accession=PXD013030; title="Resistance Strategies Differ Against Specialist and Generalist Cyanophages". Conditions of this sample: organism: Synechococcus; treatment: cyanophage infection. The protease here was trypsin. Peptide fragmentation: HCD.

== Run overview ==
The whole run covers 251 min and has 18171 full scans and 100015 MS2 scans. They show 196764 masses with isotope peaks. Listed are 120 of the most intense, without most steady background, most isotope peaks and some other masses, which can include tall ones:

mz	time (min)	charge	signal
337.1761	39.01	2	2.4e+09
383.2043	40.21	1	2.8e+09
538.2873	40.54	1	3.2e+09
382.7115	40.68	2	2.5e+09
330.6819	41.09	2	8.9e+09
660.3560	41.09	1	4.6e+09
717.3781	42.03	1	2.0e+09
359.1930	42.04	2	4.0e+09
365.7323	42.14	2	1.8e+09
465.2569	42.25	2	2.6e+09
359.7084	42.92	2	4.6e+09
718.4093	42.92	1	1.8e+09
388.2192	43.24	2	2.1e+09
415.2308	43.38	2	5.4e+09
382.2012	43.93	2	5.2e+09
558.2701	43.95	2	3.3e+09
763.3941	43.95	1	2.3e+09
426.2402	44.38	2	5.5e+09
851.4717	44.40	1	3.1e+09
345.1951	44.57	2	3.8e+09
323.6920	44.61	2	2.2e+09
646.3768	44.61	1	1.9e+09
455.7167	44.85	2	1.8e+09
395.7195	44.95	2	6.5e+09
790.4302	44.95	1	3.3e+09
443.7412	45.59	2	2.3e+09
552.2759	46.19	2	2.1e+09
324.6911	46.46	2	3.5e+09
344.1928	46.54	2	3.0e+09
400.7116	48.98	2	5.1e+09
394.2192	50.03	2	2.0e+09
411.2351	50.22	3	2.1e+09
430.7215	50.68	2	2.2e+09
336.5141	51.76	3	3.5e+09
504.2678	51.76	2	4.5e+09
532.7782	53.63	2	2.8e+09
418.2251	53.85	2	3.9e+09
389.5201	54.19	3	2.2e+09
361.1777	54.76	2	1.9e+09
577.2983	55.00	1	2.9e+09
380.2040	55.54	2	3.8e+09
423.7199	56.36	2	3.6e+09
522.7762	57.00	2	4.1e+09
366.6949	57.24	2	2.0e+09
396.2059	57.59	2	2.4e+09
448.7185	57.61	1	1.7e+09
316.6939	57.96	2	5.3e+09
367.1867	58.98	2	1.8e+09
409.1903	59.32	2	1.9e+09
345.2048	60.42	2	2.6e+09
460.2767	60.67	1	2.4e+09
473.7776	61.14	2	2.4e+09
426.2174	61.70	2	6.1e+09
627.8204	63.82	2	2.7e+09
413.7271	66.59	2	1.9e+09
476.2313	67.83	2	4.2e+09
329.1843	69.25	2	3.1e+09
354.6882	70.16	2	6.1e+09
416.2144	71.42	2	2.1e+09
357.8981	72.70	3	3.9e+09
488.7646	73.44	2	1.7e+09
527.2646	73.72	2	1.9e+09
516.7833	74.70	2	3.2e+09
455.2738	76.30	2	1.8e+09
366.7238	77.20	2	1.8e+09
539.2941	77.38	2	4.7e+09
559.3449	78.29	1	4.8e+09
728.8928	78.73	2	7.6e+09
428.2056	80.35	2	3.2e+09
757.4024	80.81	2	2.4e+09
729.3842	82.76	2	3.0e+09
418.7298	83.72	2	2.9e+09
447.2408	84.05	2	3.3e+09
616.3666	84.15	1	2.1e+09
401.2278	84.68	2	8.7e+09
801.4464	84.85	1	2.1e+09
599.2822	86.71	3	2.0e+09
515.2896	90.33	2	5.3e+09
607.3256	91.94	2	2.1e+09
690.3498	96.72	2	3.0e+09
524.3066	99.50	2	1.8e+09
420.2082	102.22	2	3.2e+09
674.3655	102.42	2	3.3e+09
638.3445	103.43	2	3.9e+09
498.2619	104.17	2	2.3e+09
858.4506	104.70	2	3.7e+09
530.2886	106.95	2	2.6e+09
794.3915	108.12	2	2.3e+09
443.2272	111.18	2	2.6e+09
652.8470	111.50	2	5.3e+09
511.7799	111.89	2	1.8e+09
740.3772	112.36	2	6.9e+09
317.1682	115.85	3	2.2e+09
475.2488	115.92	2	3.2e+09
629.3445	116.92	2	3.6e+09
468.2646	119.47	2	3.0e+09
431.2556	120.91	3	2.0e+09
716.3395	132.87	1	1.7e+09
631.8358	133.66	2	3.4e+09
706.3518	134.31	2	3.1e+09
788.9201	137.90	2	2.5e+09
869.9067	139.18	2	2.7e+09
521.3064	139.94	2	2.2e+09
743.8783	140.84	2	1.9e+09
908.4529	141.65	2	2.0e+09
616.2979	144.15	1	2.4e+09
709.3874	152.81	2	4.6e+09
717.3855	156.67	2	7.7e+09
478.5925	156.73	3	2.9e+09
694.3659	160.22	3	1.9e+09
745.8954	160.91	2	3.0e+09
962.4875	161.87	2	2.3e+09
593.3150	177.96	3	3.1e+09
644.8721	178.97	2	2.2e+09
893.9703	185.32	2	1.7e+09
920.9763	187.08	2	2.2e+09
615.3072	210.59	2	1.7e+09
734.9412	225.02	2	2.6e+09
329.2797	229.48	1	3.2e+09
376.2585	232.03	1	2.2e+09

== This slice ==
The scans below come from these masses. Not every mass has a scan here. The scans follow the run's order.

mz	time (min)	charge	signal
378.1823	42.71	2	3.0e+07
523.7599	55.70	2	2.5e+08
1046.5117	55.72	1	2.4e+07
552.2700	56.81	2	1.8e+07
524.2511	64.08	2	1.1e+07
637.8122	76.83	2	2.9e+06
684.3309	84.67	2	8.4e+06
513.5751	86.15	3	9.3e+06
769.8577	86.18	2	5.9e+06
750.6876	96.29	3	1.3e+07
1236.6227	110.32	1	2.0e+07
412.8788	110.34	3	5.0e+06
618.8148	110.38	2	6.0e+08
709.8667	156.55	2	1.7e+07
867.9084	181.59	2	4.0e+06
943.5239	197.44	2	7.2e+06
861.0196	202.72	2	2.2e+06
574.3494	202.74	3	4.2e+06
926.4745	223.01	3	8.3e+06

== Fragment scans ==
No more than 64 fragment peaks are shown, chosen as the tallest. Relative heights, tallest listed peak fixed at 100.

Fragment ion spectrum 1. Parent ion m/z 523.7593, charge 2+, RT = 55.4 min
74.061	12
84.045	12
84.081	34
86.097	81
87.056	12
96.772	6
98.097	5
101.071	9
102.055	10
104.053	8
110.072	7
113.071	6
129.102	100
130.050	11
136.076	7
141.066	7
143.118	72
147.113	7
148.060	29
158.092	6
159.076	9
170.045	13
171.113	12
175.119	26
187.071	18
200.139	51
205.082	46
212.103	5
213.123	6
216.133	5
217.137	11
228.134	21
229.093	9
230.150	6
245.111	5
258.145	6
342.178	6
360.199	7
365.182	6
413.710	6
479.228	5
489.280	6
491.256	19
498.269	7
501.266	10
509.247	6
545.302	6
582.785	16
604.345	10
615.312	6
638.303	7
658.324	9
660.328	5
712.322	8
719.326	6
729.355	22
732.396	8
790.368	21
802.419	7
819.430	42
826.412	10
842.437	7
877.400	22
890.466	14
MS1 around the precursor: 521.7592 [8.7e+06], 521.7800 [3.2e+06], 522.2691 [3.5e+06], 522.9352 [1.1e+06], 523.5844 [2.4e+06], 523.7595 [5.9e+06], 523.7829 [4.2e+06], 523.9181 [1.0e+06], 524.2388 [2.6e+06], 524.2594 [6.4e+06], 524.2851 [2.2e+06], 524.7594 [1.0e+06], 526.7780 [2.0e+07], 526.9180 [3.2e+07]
Assignment: SKDAVNNIGE (secure)
Annotation:
86.10  imm. L/I
205.08  y2
84.08  imm. K-NH3
148.06  y1
729.36  b7
187.07  y2-H2O
84.05  imm. E-H2O
87.06  imm. N
130.05  y1-H2O
501.27  b5
102.06  imm. E
712.32  b7-NH3
842.44  b8
365.18  b7++
342.18  internal NNI
615.31  b6
216.13  b2

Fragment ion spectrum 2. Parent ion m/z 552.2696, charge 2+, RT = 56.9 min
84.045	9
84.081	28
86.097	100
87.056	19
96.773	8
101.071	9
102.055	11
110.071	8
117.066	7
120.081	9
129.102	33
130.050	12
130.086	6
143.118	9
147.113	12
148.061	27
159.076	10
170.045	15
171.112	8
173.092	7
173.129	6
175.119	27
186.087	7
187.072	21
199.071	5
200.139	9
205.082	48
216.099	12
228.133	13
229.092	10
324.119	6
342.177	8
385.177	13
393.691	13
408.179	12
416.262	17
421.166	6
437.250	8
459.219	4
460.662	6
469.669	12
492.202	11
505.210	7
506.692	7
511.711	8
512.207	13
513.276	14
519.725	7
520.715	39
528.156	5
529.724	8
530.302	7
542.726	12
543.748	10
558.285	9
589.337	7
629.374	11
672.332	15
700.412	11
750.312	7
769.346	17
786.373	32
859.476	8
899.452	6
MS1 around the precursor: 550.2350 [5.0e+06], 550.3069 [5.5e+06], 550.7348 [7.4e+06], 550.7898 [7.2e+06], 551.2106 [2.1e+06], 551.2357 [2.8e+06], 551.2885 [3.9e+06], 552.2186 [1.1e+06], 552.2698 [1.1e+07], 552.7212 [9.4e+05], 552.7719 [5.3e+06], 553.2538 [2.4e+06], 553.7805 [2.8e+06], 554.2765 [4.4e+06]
Assignment: (+57.02)-SKDAVNNIGE (outside chance); or SK(+57.02)DAVNNIGE (outside chance); or SKD(+57.02)AVNNIGE (outside chance)
These differ only in where the modification sits.
Annotation (top candidate):
86.10  imm. L/I
205.08  y2
786.37  b7
84.08  imm. K-NH3
148.06  y1
187.07  y2-H2O
87.06  imm. N
769.35  b7-NH3
672.33  b6
385.18  b7-NH3++
393.69  b7++
130.05  y1-H2O
102.06  imm. E
84.05  imm. E-H2O
558.29  b5
342.18  internal NNI
117.07  a1
899.45  b8
459.22  b4

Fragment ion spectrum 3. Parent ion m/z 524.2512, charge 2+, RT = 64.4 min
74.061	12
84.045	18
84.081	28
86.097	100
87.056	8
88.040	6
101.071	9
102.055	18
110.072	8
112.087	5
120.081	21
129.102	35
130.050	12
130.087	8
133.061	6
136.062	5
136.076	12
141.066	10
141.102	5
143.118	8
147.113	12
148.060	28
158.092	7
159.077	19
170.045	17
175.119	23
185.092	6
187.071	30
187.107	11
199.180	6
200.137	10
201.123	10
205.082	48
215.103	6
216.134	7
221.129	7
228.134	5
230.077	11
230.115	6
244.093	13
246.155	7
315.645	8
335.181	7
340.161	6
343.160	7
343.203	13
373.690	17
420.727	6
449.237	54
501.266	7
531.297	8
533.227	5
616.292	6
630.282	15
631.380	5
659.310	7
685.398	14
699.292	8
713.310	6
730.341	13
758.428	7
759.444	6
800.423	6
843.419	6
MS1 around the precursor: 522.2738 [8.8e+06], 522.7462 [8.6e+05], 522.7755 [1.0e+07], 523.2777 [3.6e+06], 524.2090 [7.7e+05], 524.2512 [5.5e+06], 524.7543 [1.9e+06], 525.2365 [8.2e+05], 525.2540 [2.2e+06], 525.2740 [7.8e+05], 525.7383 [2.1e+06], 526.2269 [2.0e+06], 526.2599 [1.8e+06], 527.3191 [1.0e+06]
Compared with scan 1, the neutral mass is about 0.98 Da heavier. Shared peaks include scan 1's b2, b5, y1 and y2. Shifted by that mass: scan 1's b6 to 616.29, b7 to 730.34, b8 to 843.42.
Assignment: SKDAVN(+0.98)NIGE (probable); or SKDAVNN(+0.98)IGE (outside chance)
These differ only in where the modification sits.
Annotation (top candidate):
86.10  imm. L/I
205.08  y2
187.07  y2-H2O
84.08  imm. K-NH3
148.06  y1
84.05  imm. E-H2O
102.06  imm. E
730.34  b7
130.05  y1-H2O
87.06  imm. N
501.27  b5
216.13  b2
343.16  internal N(+0.98)NI
88.04  imm. D
713.31  b7-NH3
843.42  b8
616.29  b6

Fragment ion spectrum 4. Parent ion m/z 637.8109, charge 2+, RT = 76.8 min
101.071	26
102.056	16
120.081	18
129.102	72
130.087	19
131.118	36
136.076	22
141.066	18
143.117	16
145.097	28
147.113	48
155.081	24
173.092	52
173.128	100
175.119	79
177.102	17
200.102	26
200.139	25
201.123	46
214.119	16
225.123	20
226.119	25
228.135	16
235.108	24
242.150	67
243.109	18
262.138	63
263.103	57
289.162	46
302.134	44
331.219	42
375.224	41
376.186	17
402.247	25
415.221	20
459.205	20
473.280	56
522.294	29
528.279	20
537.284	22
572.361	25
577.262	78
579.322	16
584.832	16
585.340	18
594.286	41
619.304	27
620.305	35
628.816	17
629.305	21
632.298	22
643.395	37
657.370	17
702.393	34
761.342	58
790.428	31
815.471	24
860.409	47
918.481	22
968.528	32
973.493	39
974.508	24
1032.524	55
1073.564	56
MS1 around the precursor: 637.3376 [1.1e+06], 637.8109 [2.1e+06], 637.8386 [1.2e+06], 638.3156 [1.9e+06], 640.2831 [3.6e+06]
Assignment: TAELVEAQERE (probable)
Annotation:
761.34  y6
173.09  b2
860.41  y7
302.13  b3
973.49  y8
145.10  a2
101.07  imm. Q
155.08  b2-H2O
632.30  y5
629.31  parent-NH3++
415.22  b4
102.06  imm. E

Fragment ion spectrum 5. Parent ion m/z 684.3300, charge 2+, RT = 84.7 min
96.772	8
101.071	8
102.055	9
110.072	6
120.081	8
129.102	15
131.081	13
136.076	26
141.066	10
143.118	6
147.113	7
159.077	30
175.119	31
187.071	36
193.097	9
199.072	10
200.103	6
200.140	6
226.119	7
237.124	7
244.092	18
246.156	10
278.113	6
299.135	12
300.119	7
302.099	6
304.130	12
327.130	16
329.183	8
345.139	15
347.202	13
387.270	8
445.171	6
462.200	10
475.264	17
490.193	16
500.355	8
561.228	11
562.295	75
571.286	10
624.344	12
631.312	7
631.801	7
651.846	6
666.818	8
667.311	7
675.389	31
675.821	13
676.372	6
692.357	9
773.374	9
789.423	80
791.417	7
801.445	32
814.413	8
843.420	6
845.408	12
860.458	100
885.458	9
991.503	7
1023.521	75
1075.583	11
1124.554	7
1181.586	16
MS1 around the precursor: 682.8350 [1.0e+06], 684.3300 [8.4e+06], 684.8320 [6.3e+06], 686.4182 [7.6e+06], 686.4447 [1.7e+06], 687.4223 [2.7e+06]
Assignment: GEGTYANLSQTAR (secure)
Annotation:
860.46  y8
789.42  y7
1023.52  y9
562.30  y5
187.07  b2
675.39  y6
175.12  y1
159.08  a2
136.08  imm. Y
244.09  b3
475.26  y4
327.13  b4-H2O
1181.59  y11
490.19  b5-H2O
345.14  b4
347.20  y3
675.82  parent-NH3++
561.23  b6-H2O
246.16  y2
102.06  imm. E
101.07  imm. Q
329.18  y6-H2O++
1124.55  y10
843.42  y8-NH3

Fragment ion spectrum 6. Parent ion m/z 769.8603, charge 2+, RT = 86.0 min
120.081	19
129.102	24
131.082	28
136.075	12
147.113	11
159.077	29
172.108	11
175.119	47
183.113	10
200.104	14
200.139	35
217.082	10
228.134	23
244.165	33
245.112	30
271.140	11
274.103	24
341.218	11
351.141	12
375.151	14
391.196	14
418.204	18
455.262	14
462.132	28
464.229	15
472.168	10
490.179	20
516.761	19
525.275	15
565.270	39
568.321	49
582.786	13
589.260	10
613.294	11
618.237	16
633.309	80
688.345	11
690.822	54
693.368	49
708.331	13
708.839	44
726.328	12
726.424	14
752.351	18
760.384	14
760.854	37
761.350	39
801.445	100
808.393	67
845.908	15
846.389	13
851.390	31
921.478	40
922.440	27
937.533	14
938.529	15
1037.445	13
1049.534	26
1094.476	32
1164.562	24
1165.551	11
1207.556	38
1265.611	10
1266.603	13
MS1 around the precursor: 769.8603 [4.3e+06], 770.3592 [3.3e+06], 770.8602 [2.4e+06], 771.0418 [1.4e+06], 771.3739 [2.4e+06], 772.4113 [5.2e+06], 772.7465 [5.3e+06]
Assignment: SADTDQIDKFNER (secure)
Annotation:
633.31  y10++
808.39  y6
690.82  y11++
693.37  y5
175.12  y1
921.48  y7
761.35  parent-NH3++
565.27  y4
760.85  parent-H2O++
159.08  b2
131.08  a2
1049.53  y8
274.10  b3
1164.56  y9
490.18  b5
516.76  y8-NH3++
120.08  imm. F
418.20  y3
618.24  b6
525.28  y8++
375.15  b4
391.20  internal DKF
582.79  y9++
472.17  b5-H2O
217.08  internal DT
1265.61  y10

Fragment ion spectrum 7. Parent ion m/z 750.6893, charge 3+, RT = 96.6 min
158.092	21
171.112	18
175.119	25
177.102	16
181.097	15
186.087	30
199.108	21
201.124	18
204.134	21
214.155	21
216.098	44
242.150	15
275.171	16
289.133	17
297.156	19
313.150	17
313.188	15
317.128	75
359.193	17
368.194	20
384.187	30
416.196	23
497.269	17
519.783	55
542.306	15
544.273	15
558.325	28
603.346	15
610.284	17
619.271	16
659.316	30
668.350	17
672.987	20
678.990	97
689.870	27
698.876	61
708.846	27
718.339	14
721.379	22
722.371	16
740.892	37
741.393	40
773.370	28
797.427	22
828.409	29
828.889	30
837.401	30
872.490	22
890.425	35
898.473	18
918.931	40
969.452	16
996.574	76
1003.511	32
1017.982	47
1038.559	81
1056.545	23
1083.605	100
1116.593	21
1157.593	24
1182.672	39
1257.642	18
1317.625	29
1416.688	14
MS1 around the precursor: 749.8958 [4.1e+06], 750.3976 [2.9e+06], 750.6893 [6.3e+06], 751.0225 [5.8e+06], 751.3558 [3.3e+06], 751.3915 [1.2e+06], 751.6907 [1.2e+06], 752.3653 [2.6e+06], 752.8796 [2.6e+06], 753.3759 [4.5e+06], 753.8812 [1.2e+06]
Assignment: TNPTYQEVC(+57.02)TGTTGHTEVVR (secure)
Annotation:
678.99  y18+++
1017.98  y18++
216.10  b2
918.93  y16++
659.32  y12++
828.89  y15-NH3++
837.40  y15++
1317.63  y12
773.37  y14++
708.85  y13++
175.12  y1
1157.59  y11
1056.55  y10
797.43  y7
158.09  y1-NH3
898.47  y8
313.15  b3
619.27  internal PTYQE
969.45  y17++
603.35  y5
1416.69  y13
718.34  internal PTYQEV

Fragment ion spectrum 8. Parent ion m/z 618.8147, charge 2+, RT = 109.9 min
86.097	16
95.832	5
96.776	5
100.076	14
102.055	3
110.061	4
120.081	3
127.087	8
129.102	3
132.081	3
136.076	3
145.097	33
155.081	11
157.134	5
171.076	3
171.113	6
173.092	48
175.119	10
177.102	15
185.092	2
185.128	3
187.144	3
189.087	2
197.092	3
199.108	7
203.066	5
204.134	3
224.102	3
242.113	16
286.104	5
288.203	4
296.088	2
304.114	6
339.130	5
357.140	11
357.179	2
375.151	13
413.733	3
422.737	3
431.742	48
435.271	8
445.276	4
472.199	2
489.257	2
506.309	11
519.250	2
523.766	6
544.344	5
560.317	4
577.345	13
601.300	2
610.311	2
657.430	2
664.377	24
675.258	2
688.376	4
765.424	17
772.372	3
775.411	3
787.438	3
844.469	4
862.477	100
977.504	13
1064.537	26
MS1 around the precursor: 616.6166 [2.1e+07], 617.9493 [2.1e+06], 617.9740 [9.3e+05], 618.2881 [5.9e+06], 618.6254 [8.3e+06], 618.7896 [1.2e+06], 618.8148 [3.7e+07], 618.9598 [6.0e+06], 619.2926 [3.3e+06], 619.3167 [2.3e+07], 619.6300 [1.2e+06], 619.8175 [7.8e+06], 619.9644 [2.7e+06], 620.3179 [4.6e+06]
Assignment: ATSDPTSAAFLR (secure)
Annotation:
862.48  y8
173.09  b2
431.74  y8++
145.10  a2
1064.54  y10
664.38  y6
765.42  y7
242.11  b3-H2O
86.10  imm. L/I
577.35  y5
977.50  y9
375.15  b4
357.14  b4-H2O
506.31  y4
155.08  b2-H2O
175.12  y1
435.27  y3
199.11  internal PT
304.11  internal TSD
523.77  y10-H2O++
171.11  internal PT-CO
286.10  internal TSD-H2O
203.07  internal SD
288.20  y2
844.47  y8-H2O
560.32  y5-NH3
422.74  y8-H2O++
120.08  imm. F
171.08  internal TS-H2O
489.26  y9++
472.20  b5
357.18  internal PTSA
189.09  internal TS

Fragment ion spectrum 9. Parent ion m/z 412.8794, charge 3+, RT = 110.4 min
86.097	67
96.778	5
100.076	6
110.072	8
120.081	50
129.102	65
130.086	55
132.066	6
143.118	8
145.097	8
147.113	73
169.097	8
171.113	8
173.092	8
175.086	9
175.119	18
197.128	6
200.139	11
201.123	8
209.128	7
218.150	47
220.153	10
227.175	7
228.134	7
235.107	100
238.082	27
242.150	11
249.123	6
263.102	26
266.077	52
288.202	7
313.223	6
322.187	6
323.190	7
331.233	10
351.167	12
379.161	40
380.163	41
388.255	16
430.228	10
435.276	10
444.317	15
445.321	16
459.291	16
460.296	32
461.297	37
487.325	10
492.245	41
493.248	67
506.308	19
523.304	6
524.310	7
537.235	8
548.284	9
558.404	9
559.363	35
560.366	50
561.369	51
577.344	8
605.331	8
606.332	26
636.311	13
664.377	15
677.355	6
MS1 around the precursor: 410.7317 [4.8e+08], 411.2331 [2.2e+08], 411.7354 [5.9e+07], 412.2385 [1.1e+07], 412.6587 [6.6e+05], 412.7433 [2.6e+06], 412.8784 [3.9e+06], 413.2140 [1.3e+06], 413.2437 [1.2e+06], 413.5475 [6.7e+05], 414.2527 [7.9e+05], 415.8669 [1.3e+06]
Same neutral mass as scan 8, in a different charge state and at about the same time. Shared peaks include scan 8's b2, y1, y2, y4, y5 and y6.
Assignment: ATSDPTSAAFLR (secure)
Annotation:
86.10  imm. L/I
120.08  imm. F
506.31  y4
175.12  y1
664.38  y6
145.10  a2
577.34  y5
173.09  b2
288.20  y2

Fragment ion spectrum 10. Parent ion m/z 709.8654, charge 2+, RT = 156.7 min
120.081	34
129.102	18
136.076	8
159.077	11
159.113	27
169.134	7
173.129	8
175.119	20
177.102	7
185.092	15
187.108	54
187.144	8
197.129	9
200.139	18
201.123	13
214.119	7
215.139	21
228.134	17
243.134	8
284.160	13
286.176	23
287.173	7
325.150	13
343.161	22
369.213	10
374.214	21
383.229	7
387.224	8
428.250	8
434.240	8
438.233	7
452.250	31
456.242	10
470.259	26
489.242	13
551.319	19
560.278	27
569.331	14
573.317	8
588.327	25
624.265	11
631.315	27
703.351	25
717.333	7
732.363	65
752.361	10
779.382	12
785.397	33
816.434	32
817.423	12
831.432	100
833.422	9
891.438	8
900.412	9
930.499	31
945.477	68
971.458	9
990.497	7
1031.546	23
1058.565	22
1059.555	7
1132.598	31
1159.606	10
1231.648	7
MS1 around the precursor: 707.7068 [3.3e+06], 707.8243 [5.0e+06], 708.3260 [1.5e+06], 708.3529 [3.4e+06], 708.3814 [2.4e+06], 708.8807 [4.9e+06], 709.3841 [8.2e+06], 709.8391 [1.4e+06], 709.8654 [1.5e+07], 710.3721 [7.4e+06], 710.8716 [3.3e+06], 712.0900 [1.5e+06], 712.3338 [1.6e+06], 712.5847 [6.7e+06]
Assignment: TGTTIEIDGAVWR (secure)
Annotation:
945.48  y8
816.43  y7
588.33  y5
703.35  y6
1058.57  y9
343.16  b4-H2O
175.12  y1
228.13  internal GAV
159.08  b2
456.24  b5-H2O
1159.61  y10
Likely interfering peptide: SVVTTVVTAADAAGR, charge 2, m/z 709.38; its peaks: b2 187.11, b3 286.18, y4 374.21, b4 387.22, y5 489.24, y6 560.28, y7 631.32, y8 732.36, y9 831.43, y10 930.50, y11 1031.55, y12 1132.60

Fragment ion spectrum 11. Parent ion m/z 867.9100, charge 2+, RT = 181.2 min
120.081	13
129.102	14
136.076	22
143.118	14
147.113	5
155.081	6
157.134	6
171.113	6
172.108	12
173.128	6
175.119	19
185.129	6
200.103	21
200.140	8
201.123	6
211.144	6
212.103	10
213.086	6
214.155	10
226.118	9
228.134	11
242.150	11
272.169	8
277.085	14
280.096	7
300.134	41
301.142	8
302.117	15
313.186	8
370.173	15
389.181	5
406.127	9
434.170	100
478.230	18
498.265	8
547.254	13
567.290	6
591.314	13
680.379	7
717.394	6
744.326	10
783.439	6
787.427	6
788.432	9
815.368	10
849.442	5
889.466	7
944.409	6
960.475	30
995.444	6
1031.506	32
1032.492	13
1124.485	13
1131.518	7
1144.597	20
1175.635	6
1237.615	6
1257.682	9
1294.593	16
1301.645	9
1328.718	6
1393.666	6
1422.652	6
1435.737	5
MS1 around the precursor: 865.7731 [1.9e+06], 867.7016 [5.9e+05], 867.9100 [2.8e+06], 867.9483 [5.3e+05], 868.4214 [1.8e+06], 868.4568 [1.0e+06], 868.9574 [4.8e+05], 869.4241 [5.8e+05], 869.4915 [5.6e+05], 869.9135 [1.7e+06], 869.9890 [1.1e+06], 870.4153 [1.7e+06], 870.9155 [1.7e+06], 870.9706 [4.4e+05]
Assignment: M(+15.99)EELTGGLNLNLPGM(+15.99)GG (probable)
Annotation:
434.17  y5
370.17  y5-CH4SO
302.12  internal PGM(+15.99)
277.09  b2
547.25  y6
228.13  internal GGL
406.13  b3
1301.65  b12
280.10  y3
213.09  b2-CH4SO
944.41  b9-NH3

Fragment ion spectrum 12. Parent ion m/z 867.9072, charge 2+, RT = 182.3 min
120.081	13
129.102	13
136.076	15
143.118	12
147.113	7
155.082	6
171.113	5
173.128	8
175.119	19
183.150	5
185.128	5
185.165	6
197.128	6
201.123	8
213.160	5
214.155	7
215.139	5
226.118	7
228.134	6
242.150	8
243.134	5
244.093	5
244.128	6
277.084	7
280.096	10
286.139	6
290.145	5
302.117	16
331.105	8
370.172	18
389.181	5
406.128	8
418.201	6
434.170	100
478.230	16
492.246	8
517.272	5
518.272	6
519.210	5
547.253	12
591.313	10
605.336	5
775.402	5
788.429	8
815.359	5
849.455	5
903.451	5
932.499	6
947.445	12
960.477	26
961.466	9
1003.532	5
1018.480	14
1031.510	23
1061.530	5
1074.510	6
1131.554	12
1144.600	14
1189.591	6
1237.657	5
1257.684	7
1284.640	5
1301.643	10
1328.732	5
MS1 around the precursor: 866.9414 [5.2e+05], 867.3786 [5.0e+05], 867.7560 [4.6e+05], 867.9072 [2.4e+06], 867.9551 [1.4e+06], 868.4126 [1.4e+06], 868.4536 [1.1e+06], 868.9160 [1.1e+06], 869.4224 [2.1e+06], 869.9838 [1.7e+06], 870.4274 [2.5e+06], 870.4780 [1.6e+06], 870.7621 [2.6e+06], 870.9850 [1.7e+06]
Same precursor as scan 11. Recurring here: scan 11's b2, b3, b12, y3, y5 and y6.
Assignment: M(+15.99)EELTGGLNLNLPGM(+15.99)GG (probable)
Annotation:
434.17  y5
370.17  y5-CH4SO
302.12  internal PGM(+15.99)
547.25  y6
1301.64  b12
280.10  y3
406.13  b3
277.08  b2
228.13  internal GGL
1074.51  b10
519.21  b4

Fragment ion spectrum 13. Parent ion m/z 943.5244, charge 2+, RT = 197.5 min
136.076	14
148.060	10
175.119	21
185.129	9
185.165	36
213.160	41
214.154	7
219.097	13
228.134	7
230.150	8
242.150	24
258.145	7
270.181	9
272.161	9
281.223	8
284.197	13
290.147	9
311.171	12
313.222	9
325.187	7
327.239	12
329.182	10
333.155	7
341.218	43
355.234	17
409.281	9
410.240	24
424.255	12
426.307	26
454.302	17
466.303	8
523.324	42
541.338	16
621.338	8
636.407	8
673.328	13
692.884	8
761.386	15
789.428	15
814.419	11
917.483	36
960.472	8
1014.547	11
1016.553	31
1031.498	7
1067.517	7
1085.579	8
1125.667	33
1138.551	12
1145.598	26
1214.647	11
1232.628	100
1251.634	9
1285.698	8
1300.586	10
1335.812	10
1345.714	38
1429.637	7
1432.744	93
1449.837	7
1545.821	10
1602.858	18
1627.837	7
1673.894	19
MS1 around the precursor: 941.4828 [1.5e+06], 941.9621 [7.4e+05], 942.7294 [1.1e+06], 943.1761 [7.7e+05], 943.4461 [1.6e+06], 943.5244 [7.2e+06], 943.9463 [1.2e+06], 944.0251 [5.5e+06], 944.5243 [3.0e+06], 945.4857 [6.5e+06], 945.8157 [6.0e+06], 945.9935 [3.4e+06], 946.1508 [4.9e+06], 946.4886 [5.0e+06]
Assignment: VLAGLSISEVRPINFAAE (secure)
Annotation:
1232.63  y11
1432.74  y13
341.22  b4
523.32  b6-H2O
213.16  b2
1345.71  y12
185.17  a2
917.48  y8
1125.67  b11
1016.55  y9
426.31  a5
1145.60  y10
242.15  internal LAG
1673.89  y16
1602.86  y15
454.30  b5
355.23  internal LAGL
541.34  b6
761.39  y7
219.10  y2
284.20  b3
1545.82  y14
148.06  y1
1335.81  b13
329.18  internal AGLS
185.13  internal LA
313.22  a4
290.15  internal FAA
636.41  b7-H2O
228.13  internal IN
258.15  internal GLS
333.16  internal NFA
1449.84  b14
325.19  internal PIN

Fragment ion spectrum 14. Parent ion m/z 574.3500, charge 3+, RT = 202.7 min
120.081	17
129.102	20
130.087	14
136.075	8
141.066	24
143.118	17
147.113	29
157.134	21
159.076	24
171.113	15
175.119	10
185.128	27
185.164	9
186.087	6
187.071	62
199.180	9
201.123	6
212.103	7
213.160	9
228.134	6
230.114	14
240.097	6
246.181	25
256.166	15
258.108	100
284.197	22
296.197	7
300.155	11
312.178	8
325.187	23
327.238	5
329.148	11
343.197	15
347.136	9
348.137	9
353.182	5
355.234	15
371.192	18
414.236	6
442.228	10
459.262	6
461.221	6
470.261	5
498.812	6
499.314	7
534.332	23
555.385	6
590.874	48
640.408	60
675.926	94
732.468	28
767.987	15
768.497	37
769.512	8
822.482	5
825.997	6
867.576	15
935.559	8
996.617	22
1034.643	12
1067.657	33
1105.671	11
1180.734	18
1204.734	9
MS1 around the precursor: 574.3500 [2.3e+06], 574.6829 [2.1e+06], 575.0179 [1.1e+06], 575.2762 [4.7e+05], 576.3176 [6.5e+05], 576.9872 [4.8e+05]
Assignment: ADALAVLAEVGRPLVVK (secure)
Annotation:
258.11  b3
675.93  y13++
187.07  b2
640.41  y12++
590.87  y11++
1067.66  y10
147.11  y1
732.47  y14++
185.13  internal AL
246.18  y2
159.08  a2
534.33  y10++
996.62  y9
284.20  internal LAV
157.13  internal AL-CO
129.10  y1-H2O
1180.73  y11
371.19  b4
143.12  internal AV-CO
171.11  internal AV
867.58  y8
767.99  y15++
256.17  internal ALA
343.20  a4
355.23  internal ALAV
130.09  y1-NH3
230.11  a3
300.16  internal DAL
442.23  b5
185.16  internal VL-CO
213.16  internal VL
240.10  b3-H2O
555.39  y5
498.81  y9++
414.24  a5
353.18  b4-H2O
327.24  y3-H2O

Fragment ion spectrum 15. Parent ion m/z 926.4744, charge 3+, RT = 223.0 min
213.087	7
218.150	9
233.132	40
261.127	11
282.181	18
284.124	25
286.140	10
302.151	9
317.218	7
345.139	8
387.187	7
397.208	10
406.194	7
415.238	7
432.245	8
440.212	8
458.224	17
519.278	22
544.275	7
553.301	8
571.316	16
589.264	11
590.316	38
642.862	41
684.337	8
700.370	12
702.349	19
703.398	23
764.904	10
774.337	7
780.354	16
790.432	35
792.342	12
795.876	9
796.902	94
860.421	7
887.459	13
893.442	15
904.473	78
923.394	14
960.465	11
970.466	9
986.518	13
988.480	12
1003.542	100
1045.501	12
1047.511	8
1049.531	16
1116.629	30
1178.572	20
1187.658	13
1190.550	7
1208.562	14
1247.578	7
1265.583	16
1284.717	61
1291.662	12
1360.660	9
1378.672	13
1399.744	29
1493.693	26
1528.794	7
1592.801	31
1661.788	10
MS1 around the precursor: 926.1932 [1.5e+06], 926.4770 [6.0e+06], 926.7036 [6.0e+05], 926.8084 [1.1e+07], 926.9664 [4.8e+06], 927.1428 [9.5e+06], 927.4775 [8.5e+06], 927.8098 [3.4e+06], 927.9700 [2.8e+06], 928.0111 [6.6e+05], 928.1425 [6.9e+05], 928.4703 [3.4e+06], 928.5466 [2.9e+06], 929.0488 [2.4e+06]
Assignment: LSGEALMGTQGYGIDPAIVNSIASDVAK (secure)
Annotation:
1003.54  y10
904.47  y9
1284.72  y13
642.86  y13++
590.32  y6
790.43  y8
1116.63  y11
1399.74  y14
1493.69  b15
284.12  internal DPA
703.40  y7
519.28  y5
702.35  b7
282.18  internal PAI
458.22  b5
1265.58  b13
1208.56  b12
986.52  y10-NH3
1187.66  y12
1378.67  b14
988.48  b10
1045.50  b11
700.37  y14++
397.21  internal IDPA
1661.79  b17
286.14  internal GID
1360.66  b14-H2O
970.47  b10-H2O
302.15  internal LMG
218.15  y2
553.30  b6-H2O
432.25  y4
345.14  internal SGEA
440.21  b5-H2O
684.34  b7-H2O
213.09  internal DP
317.22  y3
1247.58  b13-H2O
387.19  b4
1190.55  b12-H2O
860.42  b9
Likely interfering peptide: M(+15.99)IPGFIEGVIGM(+15.99)AVGDSK, charge 2, m/z 926.96; its peaks: b2 261.13, y4 406.19, y8 780.35, y9 893.44, y11 1049.53, y12 1178.57, y13 1291.66, y16 1592.80

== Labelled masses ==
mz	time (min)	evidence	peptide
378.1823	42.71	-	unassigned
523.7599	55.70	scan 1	SKDAVNNIGE
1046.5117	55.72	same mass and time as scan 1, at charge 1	SKDAVNNIGE
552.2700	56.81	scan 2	(+57.02)-SKDAVNNIGE (only a guess)
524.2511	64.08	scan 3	SKDAVN(+0.98)NIGE (site uncertain)
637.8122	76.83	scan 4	TAELVEAQERE
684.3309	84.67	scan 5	GEGTYANLSQTAR
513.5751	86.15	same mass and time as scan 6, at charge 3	SADTDQIDKFNER
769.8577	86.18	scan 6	SADTDQIDKFNER
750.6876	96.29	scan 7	TNPTYQEVC(+57.02)TGTTGHTEVVR
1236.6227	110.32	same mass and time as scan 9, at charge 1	ATSDPTSAAFLR
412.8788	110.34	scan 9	ATSDPTSAAFLR
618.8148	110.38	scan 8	ATSDPTSAAFLR
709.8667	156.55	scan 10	TGTTIEIDGAVWR
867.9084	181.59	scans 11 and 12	M(+15.99)EELTGGLNLNLPGM(+15.99)GG
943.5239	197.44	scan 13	VLAGLSISEVRPINFAAE
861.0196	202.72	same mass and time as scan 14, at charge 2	ADALAVLAEVGRPLVVK
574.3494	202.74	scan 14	ADALAVLAEVGRPLVVK
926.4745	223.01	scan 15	LSGEALMGTQGYGIDPAIVNSIASDVAK